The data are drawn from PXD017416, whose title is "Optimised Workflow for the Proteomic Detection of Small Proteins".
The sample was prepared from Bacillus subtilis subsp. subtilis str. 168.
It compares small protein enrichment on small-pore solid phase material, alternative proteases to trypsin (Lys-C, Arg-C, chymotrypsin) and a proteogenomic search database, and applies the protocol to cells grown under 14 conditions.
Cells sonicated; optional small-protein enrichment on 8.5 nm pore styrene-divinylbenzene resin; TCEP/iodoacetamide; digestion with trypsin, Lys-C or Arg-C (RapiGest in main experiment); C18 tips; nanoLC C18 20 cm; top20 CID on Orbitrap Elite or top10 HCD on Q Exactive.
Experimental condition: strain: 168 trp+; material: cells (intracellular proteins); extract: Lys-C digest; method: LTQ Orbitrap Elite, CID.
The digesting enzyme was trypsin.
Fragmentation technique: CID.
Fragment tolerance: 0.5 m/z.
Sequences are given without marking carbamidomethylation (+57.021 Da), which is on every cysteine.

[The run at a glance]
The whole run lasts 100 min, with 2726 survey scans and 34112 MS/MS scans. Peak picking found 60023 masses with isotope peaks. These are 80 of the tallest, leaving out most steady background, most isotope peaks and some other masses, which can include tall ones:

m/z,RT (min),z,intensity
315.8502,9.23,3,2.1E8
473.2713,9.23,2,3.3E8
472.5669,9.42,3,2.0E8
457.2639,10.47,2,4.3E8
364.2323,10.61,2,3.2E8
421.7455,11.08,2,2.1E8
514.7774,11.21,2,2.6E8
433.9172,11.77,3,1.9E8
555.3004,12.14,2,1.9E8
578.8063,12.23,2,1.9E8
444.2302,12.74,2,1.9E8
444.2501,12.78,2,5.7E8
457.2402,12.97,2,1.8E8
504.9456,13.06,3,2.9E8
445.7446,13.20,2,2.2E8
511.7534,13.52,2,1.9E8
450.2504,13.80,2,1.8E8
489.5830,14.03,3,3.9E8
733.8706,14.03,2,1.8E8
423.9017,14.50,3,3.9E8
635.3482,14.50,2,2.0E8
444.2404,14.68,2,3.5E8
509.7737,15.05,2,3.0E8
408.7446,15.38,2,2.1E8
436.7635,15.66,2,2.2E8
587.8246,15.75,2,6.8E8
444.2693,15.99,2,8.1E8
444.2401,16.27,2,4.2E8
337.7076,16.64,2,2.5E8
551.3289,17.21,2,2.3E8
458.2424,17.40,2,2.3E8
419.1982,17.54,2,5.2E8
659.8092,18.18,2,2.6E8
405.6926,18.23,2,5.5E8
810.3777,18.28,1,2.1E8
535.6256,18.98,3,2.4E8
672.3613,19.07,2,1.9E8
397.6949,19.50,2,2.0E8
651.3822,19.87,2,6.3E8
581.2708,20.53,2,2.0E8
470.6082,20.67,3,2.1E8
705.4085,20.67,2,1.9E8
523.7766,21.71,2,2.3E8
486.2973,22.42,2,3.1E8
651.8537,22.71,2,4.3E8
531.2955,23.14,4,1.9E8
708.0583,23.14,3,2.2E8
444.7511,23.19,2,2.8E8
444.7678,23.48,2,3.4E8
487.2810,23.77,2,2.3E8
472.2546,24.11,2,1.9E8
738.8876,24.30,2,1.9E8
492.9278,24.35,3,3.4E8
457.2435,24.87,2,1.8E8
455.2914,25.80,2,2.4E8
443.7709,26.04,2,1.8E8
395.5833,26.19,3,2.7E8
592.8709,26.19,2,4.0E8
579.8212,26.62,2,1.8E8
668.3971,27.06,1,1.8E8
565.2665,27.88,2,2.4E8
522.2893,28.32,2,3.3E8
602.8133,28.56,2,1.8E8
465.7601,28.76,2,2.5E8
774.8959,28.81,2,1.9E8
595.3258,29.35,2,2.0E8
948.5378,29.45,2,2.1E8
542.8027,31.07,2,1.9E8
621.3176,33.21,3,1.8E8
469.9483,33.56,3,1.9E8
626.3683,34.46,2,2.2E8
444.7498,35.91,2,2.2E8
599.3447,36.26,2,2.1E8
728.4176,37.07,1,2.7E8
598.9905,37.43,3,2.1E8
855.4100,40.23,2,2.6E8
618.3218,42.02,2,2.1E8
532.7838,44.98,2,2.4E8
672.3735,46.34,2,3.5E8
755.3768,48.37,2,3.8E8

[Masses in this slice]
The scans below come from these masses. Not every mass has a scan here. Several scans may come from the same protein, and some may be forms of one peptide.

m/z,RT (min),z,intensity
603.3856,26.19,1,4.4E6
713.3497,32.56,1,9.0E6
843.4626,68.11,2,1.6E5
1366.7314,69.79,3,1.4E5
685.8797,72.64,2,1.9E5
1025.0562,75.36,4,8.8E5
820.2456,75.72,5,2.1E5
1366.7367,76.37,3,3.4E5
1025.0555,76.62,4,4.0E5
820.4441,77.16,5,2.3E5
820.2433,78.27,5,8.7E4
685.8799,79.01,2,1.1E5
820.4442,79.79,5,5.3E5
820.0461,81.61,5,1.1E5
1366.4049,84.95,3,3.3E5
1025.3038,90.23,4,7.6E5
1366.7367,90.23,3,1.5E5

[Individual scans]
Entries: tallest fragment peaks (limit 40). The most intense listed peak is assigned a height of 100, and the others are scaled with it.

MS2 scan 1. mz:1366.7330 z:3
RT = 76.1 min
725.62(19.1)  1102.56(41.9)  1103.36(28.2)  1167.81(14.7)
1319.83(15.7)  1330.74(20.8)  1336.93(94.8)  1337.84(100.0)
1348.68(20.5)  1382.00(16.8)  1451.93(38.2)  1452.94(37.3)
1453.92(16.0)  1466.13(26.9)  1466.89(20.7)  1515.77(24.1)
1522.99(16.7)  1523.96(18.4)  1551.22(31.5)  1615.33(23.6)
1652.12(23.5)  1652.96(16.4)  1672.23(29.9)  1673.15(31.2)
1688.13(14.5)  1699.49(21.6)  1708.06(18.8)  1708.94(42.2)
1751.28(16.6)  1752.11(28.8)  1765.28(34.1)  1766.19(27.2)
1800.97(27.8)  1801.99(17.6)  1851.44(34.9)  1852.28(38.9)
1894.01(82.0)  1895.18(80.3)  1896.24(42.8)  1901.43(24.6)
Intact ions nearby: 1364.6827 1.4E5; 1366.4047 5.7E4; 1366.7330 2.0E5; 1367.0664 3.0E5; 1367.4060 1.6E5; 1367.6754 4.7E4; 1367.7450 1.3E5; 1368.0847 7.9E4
Top candidate: ALIVTADANEAVALSARN[Deamidated]IPGVTVVEAN[Deamidated]GINVLDVVNHEK (confidence 0.65); ALIVTADANEAVALSARN[Deamidated]IPGVTVVEANGIN[Deamidated]VLDVVNHEK (confidence 0.05)
Too few site-determining ions to place the modification firmly.
Matched peaks for the leading candidate:
y6 725.62
y21 2+ 1102.56
y12-NH3 1319.83
y12 1336.93
b28 2+ 1382.00
y13 1451.93
y13 isotope 1452.94
y28 2+ 1466.13
y29 2+ 1515.77
y14 1522.99
b31 2+ 1523.96
y30 2+ 1551.22
y31 2+ 1615.33
y15 1652.12
y15 isotope 1652.96
y33 2+ 1708.06
y16 1751.28
y34 2+ 1765.28
y35 2+ 1800.97
y36 2+ 1851.44
y37 2+ 1901.43

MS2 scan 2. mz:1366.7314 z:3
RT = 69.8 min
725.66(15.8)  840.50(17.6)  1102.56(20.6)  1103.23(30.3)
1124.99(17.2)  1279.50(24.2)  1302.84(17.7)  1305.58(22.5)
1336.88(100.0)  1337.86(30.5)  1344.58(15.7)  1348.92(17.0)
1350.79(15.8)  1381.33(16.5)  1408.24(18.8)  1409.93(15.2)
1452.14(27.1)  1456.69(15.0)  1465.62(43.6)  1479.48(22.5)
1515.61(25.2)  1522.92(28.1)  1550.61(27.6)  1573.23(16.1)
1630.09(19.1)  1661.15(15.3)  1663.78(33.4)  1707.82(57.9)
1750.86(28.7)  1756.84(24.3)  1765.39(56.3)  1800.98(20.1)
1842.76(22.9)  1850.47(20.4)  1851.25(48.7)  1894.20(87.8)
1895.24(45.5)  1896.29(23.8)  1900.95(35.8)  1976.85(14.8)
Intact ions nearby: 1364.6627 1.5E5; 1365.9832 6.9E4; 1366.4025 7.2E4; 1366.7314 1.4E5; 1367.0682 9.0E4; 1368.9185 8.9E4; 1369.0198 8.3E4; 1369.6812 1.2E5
Top candidate: ALIVTADANEAVALSARN[Deamidated]IPGVTVVEAN[Deamidated]GINVLDVVNHEK (confidence 0.55); ALIVTADAN[Deamidated]EAVALSARNIPGVTVVEAN[Deamidated]GINVLDVVNHEK (confidence 0.10); ALIVTADANEAVALSARN[Deamidated]IPGVTVVEANGIN[Deamidated]VLDVVNHEK (confidence 0.05)
Too few site-determining ions to place the modification firmly.
Matched peaks for the leading candidate:
y6 725.66
y7 840.50
y21 2+ 1102.56
b23 2+ 1124.99
y38 3+ 1305.58
y12 1336.88
y12 isotope 1337.86
y28 2+ 1465.62
y29 2+ 1515.61
y14 1522.92
b32 2+ 1573.23
b33 2+ 1630.09
y33 2+ 1707.82
y16 1750.86
y34 2+ 1765.39
y35 2+ 1800.98
y36-H2O 2+ 1842.76
y36 2+ 1851.25
y37 2+ 1900.95
b39 2+ 1976.85

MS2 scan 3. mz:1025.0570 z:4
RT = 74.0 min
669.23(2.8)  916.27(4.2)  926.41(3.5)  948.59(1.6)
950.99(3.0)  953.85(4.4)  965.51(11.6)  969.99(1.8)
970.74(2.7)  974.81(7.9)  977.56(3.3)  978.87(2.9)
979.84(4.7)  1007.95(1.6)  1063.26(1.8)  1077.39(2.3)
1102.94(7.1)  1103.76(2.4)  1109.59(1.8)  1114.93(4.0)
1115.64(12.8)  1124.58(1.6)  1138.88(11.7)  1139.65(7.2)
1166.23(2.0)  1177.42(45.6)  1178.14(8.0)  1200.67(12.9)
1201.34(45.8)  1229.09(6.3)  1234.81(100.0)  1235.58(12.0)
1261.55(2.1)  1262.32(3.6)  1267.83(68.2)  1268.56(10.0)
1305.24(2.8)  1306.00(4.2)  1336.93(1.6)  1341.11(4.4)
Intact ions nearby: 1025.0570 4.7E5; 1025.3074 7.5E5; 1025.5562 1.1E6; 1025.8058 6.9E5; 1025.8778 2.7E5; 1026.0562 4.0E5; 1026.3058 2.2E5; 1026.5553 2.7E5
Top candidate: ALIVTADANEAVALSARNIPGVTVVEANGINVLDVVNHEK at M+1 (confidence 0.35); ALIVTADANEAVALSARNIPGVTVVEAN[Deamidated]GINVLDVVNHEK (confidence 0.15)
Either deamidation, or the instrument picked a heavier isotope.
Matched peaks for the leading candidate:
b23-H2O 2+ 1115.64
y35 3+ 1200.67
b38-H2O 3+ 1268.56

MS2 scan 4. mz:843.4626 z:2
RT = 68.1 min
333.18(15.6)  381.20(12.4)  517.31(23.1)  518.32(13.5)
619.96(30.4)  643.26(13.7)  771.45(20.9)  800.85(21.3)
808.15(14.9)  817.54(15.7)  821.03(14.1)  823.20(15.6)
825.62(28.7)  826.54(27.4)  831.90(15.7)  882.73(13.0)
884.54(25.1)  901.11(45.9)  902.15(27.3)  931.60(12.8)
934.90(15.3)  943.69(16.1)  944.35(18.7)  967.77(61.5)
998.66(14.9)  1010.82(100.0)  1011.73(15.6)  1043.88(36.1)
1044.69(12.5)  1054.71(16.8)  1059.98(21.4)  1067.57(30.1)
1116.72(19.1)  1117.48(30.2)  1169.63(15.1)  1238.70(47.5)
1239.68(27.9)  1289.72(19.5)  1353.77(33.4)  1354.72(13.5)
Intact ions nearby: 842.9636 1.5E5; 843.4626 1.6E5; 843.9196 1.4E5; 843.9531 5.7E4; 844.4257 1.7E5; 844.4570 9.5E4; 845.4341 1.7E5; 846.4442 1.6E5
Top candidate: ALIVTADAN[Deamidated]EAVALSAR (confidence 0.35)
Matched peaks:
y3 333.18
y5 517.31
y16 2+ 808.15
y9 931.60
y11 1117.48
b12 1169.63
y13 1289.72
b14 1353.77
b14 isotope 1354.72

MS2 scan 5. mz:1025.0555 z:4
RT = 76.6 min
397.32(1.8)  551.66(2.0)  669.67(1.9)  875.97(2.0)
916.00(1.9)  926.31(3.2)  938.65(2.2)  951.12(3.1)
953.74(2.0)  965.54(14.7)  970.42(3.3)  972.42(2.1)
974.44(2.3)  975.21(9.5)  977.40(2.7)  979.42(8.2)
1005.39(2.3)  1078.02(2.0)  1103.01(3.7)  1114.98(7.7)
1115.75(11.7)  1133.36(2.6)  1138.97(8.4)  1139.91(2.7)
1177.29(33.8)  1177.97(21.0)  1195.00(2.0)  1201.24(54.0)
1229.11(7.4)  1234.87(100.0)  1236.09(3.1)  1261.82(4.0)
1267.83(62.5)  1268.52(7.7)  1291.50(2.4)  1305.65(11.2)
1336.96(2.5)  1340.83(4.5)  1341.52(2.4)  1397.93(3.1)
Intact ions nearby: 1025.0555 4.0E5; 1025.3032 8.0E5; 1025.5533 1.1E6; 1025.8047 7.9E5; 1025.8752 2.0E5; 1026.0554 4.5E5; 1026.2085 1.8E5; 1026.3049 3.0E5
Top candidate: ALIVTADANEAVALSARNIPGVTVVEAN[Deamidated]GINVLDVVNHEK (confidence 0.35); ALIVTADANEAVALSARNIPGVTVVEANGINVLDVVNHEK at M+1 (confidence 0.30); ALIVTADANEAVALSARNIPGVTVVEANGIN[Deamidated]VLDVVNHEK (confidence 0.05)
Matched peaks for the leading candidate:
b4 397.32
a10 970.42
y28 3+ 977.40
y32 3+ 1114.98
b23-H2O 2+ 1115.75
y33 3+ 1138.97
y34 3+ 1177.29
y37 3+ 1267.83

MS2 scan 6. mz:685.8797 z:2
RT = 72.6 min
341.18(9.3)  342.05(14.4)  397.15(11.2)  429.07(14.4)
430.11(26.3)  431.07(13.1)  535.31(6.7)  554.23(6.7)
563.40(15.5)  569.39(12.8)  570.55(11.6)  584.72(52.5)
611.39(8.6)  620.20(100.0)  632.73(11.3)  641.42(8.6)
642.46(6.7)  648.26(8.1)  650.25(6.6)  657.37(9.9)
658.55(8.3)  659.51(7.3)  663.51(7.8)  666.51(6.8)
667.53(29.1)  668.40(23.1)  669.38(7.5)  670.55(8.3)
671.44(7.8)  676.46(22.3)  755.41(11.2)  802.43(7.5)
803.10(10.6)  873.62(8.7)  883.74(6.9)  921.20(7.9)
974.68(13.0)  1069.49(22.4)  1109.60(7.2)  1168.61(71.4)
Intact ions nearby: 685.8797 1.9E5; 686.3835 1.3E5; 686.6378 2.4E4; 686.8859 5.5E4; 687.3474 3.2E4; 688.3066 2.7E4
Top candidate: ALIVTADANEAVAL (confidence 0.90)
Matched peaks:
b4 397.15
b6 569.39
b7-H2O 666.51
b8 755.41
y8 802.43
b11 1069.49
b12 1168.61

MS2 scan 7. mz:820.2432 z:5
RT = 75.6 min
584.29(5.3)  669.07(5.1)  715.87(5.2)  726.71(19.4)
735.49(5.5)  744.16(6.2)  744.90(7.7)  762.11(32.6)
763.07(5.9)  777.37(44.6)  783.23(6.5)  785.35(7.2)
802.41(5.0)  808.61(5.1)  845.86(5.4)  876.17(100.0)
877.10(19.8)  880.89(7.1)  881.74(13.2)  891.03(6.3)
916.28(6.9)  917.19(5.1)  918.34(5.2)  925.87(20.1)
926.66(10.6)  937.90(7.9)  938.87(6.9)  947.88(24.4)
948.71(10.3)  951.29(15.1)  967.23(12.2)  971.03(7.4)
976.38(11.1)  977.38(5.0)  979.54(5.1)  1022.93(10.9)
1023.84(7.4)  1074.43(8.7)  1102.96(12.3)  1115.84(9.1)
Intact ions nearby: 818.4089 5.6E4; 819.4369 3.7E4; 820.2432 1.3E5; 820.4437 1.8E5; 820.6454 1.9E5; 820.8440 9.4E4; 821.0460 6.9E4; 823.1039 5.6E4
Top candidate: ALIVTADANEAVALSARNIPGVTVVEAN[Deamidated]GINVLDVVNHEK (confidence 0.55); ALIVTADANEAVALSARNIPGVTVVEANGINVLDVVN[Deamidated]HEK (confidence 0.20); ALIVTADANEAVALSARNIPGVTVVEANGIN[Deamidated]VLDVVNHEK (confidence 0.15)
Too few site-determining ions to place the modification firmly.
Matched peaks for the leading candidate:
y13 2+ 726.71
y14 2+ 762.11
y16 2+ 876.17
b18 2+ 891.03
y17 2+ 925.87
y18 2+ 976.38
b22 2+ 1074.43
y21 2+ 1102.96
b23-H2O 2+ 1115.84

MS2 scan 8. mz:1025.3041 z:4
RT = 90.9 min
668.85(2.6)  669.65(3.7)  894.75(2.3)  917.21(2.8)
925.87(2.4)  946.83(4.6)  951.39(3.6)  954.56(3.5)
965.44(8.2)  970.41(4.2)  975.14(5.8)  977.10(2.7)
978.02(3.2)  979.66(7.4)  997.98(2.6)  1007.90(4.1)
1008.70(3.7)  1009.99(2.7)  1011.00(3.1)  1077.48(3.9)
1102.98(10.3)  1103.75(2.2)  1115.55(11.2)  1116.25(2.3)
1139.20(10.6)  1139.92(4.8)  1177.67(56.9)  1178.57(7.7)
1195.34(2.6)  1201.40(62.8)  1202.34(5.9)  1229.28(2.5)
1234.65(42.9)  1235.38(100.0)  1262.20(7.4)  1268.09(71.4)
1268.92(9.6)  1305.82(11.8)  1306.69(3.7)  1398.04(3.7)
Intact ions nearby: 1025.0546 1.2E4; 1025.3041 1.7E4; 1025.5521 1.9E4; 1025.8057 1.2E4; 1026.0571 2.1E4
Top candidate: ALIVTADANEAVALSARNIPGVTVVEANGINVLDVVN[Deamidated]HEK at M+1 (confidence 0.20); ALIVTADANEAVALSARNIPGVTVVEAN[Deamidated]GINVLDVVN[Deamidated]HEK (confidence 0.10); ALIVTADANEAVALSARN[Deamidated]IPGVTVVEANGINVLDVVNHEK at M+1 (confidence 0.10)
Matched peaks for the leading candidate:
y8 954.56
y21 2+ 1102.98
y36 3+ 1234.65

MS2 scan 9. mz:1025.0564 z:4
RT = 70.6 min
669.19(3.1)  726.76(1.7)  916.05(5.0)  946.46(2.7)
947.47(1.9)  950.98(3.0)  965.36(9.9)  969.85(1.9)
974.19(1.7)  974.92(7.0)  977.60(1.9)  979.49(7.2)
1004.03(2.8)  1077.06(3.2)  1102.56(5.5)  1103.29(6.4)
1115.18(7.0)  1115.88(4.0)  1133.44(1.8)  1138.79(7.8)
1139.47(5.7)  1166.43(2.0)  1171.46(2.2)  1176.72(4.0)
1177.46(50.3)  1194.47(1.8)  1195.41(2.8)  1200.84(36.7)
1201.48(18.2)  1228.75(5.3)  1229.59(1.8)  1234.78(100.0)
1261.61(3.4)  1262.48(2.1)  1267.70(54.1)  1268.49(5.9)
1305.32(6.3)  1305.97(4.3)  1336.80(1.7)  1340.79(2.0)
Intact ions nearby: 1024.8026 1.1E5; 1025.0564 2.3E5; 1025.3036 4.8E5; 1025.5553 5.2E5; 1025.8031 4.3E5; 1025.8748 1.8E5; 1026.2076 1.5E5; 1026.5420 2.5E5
Top candidate: ALIVTADANEAVALSARNIPGVTVVEAN[Deamidated]GINVLDVVNHEK (confidence 0.40); ALIVTADANEAVALSARNIPGVTVVEANGINVLDVVNHEK at M+1 (confidence 0.40)
Matched peaks for the leading candidate:
y21 2+ 1102.56
y35 3+ 1200.84
y36 3+ 1234.78
y37 3+ 1267.70

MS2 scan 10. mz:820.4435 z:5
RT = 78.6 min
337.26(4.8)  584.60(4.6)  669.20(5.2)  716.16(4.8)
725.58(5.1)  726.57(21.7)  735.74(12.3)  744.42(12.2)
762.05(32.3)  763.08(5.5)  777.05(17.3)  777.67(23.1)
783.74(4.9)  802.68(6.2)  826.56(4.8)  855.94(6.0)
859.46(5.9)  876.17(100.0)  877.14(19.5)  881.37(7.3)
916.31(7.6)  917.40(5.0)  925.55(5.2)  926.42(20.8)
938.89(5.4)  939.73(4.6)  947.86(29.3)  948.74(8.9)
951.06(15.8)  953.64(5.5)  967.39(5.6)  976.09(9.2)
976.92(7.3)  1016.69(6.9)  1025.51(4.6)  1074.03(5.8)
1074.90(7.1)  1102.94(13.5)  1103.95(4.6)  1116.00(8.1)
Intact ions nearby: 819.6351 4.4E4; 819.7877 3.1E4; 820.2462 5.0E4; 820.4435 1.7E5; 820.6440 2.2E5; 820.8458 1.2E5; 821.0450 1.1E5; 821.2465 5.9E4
Top candidate: ALIVTADANEAVALSARNIPGVTVVEAN[Deamidated]GINVLDVVNHEK at M+1 (confidence 0.65); ALIVTADANEAVALSARNIPGVTVVEANGIN[Deamidated]VLDVVNHEK at M+1 (confidence 0.15)
Matched peaks for the leading candidate:
y6 725.58
y13 2+ 726.57
y21 3+ 735.74
y14 2+ 762.05
y15 2+ 826.56
y16 2+ 876.17
y17 2+ 925.55
b19 2+ or y27-H2O 3+ 947.86
y18 2+ 976.09
y19 2+ 1025.51
b22 2+ 1074.03
y21 2+ 1102.94
b23-H2O 2+ or b23-NH3 2+ 1116.00

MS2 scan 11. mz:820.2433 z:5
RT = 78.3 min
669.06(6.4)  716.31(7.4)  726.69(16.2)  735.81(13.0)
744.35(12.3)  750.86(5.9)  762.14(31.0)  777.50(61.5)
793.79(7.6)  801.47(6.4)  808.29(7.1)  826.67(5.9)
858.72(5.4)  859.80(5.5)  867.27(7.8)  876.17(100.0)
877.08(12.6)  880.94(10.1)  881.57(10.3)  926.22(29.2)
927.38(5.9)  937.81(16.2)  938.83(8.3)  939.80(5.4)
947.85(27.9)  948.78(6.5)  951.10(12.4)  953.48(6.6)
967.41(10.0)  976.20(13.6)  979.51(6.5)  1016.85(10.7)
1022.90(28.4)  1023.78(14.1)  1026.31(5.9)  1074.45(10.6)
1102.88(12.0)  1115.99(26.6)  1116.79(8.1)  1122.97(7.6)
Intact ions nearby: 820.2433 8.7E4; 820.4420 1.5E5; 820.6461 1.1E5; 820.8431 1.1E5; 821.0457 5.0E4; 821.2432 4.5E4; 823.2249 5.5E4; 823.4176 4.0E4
Top candidate: ALIVTADANEAVALSARNIPGVTVVEAN[Deamidated]GINVLDVVNHEK (confidence 0.40); ALIVTADANEAVALSARNIPGVTVVEANGIN[Deamidated]VLDVVNHEK (confidence 0.05)
Too few site-determining ions to place the modification firmly.
Matched peaks for the leading candidate:
y12 2+ 669.06
y14 2+ 762.14
y16 2+ 876.17
y8 953.48
y18 2+ 976.20
b22 2+ 1074.45
y21 2+ 1102.88

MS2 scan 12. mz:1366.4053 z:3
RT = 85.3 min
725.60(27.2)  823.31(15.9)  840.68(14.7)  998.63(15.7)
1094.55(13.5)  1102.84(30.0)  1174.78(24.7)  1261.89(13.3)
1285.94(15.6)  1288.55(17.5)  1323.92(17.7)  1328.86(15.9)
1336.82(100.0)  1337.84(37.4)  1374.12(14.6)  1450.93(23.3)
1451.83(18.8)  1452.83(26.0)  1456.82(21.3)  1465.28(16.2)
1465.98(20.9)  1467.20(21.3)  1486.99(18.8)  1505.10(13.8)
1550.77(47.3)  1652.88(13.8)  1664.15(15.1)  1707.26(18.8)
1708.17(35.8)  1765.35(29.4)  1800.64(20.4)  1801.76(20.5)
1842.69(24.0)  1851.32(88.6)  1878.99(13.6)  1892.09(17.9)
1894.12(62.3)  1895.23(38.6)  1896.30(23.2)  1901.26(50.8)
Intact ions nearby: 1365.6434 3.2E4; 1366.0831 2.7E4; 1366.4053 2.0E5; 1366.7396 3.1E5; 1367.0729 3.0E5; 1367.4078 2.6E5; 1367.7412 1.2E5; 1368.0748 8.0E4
Top candidate: ALIVTADANEAVALSARNIPGVTVVEAN[Deamidated]GINVLDVVNHEK (confidence 0.80); ALIVTADANEAVALSARNIPGVTVVEANGIN[Deamidated]VLDVVNHEK (confidence 0.05)
Too few site-determining ions to place the modification firmly.
Matched peaks for the leading candidate:
y6 725.60
y7 840.68
b10 998.63
y21 2+ 1102.84
b26 2+ 1288.55
b27 2+ 1323.92
y12 1336.82
y12 isotope 1337.84
y28 2+ 1465.28
y30 2+ 1550.77
y33 2+ 1707.26
y34 2+ 1765.35
y35 2+ 1800.64
y36 2+ 1851.32
b19 1894.12
b19 isotope 1895.23

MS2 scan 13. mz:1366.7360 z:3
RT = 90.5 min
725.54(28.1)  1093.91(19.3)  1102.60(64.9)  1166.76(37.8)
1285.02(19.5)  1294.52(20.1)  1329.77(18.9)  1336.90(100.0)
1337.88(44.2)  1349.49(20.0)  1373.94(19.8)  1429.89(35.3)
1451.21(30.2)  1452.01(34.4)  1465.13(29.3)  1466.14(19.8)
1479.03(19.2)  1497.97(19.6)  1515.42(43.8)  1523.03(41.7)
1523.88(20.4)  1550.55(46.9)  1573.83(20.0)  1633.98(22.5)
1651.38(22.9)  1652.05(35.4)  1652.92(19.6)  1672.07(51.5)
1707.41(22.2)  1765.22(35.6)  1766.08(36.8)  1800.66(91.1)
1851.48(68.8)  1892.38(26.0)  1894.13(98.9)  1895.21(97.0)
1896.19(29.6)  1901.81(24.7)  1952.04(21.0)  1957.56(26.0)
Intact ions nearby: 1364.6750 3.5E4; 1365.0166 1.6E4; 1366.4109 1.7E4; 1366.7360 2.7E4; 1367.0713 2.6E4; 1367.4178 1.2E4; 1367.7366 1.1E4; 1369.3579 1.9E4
Top candidate: ALIVTADANEAVALSARN[Deamidated]IPGVTVVEAN[Deamidated]GINVLDVVNHEK (confidence 0.60); ALIVTADANEAVALSARNIPGVTVVEAN[Deamidated]GINVLDVVNHEK at M+1 (confidence 0.15); ALIVTADAN[Deamidated]EAVALSARNIPGVTVVEAN[Deamidated]GINVLDVVNHEK (confidence 0.10)
Matched peaks for the leading candidate:
y6 725.54
y21-H2O 2+ 1093.91
y21 2+ 1102.60
y10 1166.76
y12 1336.90
y12 isotope 1337.88
y26 2+ 1373.94
y13 1452.01
y29 2+ 1515.42
y14 1523.03
b32 2+ 1573.83
y15-H2O 1633.98
y15 1652.05
y15 isotope 1652.92
y36 2+ 1851.48
y37-H2O 2+ 1892.38
y38 2+ 1957.56

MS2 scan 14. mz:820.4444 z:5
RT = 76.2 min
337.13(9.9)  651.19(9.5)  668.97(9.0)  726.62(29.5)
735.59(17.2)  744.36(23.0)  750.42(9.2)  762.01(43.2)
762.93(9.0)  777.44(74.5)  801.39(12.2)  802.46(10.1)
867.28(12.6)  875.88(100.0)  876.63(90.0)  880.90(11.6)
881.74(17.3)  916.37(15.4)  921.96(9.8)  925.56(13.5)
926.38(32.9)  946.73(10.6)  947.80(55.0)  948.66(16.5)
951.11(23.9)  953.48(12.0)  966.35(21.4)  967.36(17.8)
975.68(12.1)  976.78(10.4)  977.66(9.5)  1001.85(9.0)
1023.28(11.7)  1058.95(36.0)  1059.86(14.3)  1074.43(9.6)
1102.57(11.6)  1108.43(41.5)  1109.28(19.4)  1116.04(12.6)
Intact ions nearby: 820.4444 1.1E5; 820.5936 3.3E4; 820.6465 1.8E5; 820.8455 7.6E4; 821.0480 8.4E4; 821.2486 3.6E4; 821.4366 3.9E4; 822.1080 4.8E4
Top candidate: ALIVTADANEAVALSARNIPGVTVVEAN[Deamidated]GINVLDVVNHEK at M+1 (confidence 0.50)
Matched peaks:
y12 2+ 668.97
y13 2+ 726.62
y21 3+ 735.59
y14 2+ 762.01
y16 2+ 875.88
y17 2+ 925.56
b19 2+ 947.80
y8 953.48
b22 2+ 1074.43
y21 2+ 1102.57

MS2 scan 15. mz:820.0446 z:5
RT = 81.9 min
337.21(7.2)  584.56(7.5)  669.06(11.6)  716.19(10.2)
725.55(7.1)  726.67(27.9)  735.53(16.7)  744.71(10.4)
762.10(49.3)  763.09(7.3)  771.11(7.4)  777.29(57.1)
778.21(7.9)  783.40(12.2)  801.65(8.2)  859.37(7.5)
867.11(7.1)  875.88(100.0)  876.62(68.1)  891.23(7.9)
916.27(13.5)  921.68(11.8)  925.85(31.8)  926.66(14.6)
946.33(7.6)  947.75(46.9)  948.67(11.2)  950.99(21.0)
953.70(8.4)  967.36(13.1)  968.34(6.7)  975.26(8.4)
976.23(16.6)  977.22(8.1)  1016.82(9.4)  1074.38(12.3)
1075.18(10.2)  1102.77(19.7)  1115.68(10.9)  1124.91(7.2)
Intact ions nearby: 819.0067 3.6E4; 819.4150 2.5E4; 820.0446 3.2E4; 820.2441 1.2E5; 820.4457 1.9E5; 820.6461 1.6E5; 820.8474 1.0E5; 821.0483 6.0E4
Top candidate: ALIVTADANEAVALSARNIPGVTVVEANGINVLDVVNHEK (confidence 0.60)
Matched peaks:
y12 2+ 669.06
y6 725.55
y16 2+ 875.88
b18 2+ 891.23
b19 2+ 947.75
y8 953.70
b22 2+ 1074.38
b23-H2O 2+ 1115.68
b23 2+ 1124.91

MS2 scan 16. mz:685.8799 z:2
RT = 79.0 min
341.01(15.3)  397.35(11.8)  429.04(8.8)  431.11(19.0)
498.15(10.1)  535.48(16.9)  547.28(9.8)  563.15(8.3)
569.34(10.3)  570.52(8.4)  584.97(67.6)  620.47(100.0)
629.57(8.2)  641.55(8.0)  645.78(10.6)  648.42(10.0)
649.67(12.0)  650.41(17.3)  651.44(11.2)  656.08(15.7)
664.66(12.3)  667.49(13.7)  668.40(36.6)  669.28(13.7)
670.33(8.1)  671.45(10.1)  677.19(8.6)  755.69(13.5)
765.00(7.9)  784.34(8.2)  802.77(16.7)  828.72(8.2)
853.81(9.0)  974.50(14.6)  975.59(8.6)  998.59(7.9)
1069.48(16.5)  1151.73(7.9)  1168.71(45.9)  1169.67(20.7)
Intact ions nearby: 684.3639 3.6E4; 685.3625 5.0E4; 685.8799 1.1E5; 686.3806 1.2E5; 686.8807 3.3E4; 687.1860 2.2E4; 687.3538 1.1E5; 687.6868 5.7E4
The same precursor as scan 6, but 6 min later. The peaks in common include that scan's b4, b6, b11 and b12.
Top candidate: ALIVTADANEAVAL (confidence 0.99)
Matched peaks:
b4 397.35
b5 498.15
b6 569.34
parent-H2O 2+ 677.19
y8-H2O 784.34
y10 974.50
y10 isotope 975.59
b10 998.59
b11 1069.48
b12-NH3 1151.73
b12 1168.71
b12 isotope 1169.67

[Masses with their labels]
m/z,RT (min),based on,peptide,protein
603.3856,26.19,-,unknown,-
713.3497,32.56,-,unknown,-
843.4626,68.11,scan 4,ALIVTADAN[Deamidated]EAVALSAR (only a guess),"rplD, if the peptide is right"
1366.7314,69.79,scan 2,ALIVTADANEAVALSARN[Deamidated]IPGVTVVEAN[Deamidated]GINVLDVVNHEK (uncertain),"rplD, if the peptide is right"
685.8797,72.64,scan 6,ALIVTADANEAVAL,rplD
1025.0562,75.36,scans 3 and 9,ALIVTADANEAVALSARNIPGVTVVEAN[Deamidated]GINVLDVVNHEK (only a guess),"rplD, if the peptide is right"
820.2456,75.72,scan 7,ALIVTADANEAVALSARNIPGVTVVEAN[Deamidated]GINVLDVVNHEK (site uncertain),rplD
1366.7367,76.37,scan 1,ALIVTADANEAVALSARN[Deamidated]IPGVTVVEAN[Deamidated]GINVLDVVNHEK (uncertain),"rplD, if the peptide is right"
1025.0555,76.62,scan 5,ALIVTADANEAVALSARNIPGVTVVEAN[Deamidated]GINVLDVVNHEK (only a guess),"rplD, if the peptide is right"
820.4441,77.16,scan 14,ALIVTADANEAVALSARNIPGVTVVEAN[Deamidated]GINVLDVVNHEK at M+1 (uncertain),"rplD, if the peptide is right"
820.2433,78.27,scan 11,ALIVTADANEAVALSARNIPGVTVVEAN[Deamidated]GINVLDVVNHEK (only a guess),"rplD, if the peptide is right"
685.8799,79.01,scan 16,ALIVTADANEAVAL,rplD
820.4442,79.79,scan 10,ALIVTADANEAVALSARNIPGVTVVEAN[Deamidated]GINVLDVVNHEK at M+1 (uncertain),"rplD, if the peptide is right"
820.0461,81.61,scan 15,ALIVTADANEAVALSARNIPGVTVVEANGINVLDVVNHEK (uncertain),"rplD, if the peptide is right"
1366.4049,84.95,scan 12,ALIVTADANEAVALSARNIPGVTVVEAN[Deamidated]GINVLDVVNHEK (site uncertain),rplD
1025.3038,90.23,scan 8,ALIVTADANEAVALSARNIPGVTVVEANGINVLDVVN[Deamidated]HEK at M+1 (only a guess),"rplD, if the peptide is right"
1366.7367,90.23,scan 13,ALIVTADANEAVALSARN[Deamidated]IPGVTVVEAN[Deamidated]GINVLDVVNHEK (modification uncertain),rplD

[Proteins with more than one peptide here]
- Scans 6, 7, 12, 13 and 16: 2 peptides of Large ribosomal subunit protein uL4 (rplD, P42921). These scans cover residues 152-191 of its 207 residues. Scans 1, 2, 3, 4, 5, 8, 9, 10, 11, 14 and 15 may belong here too.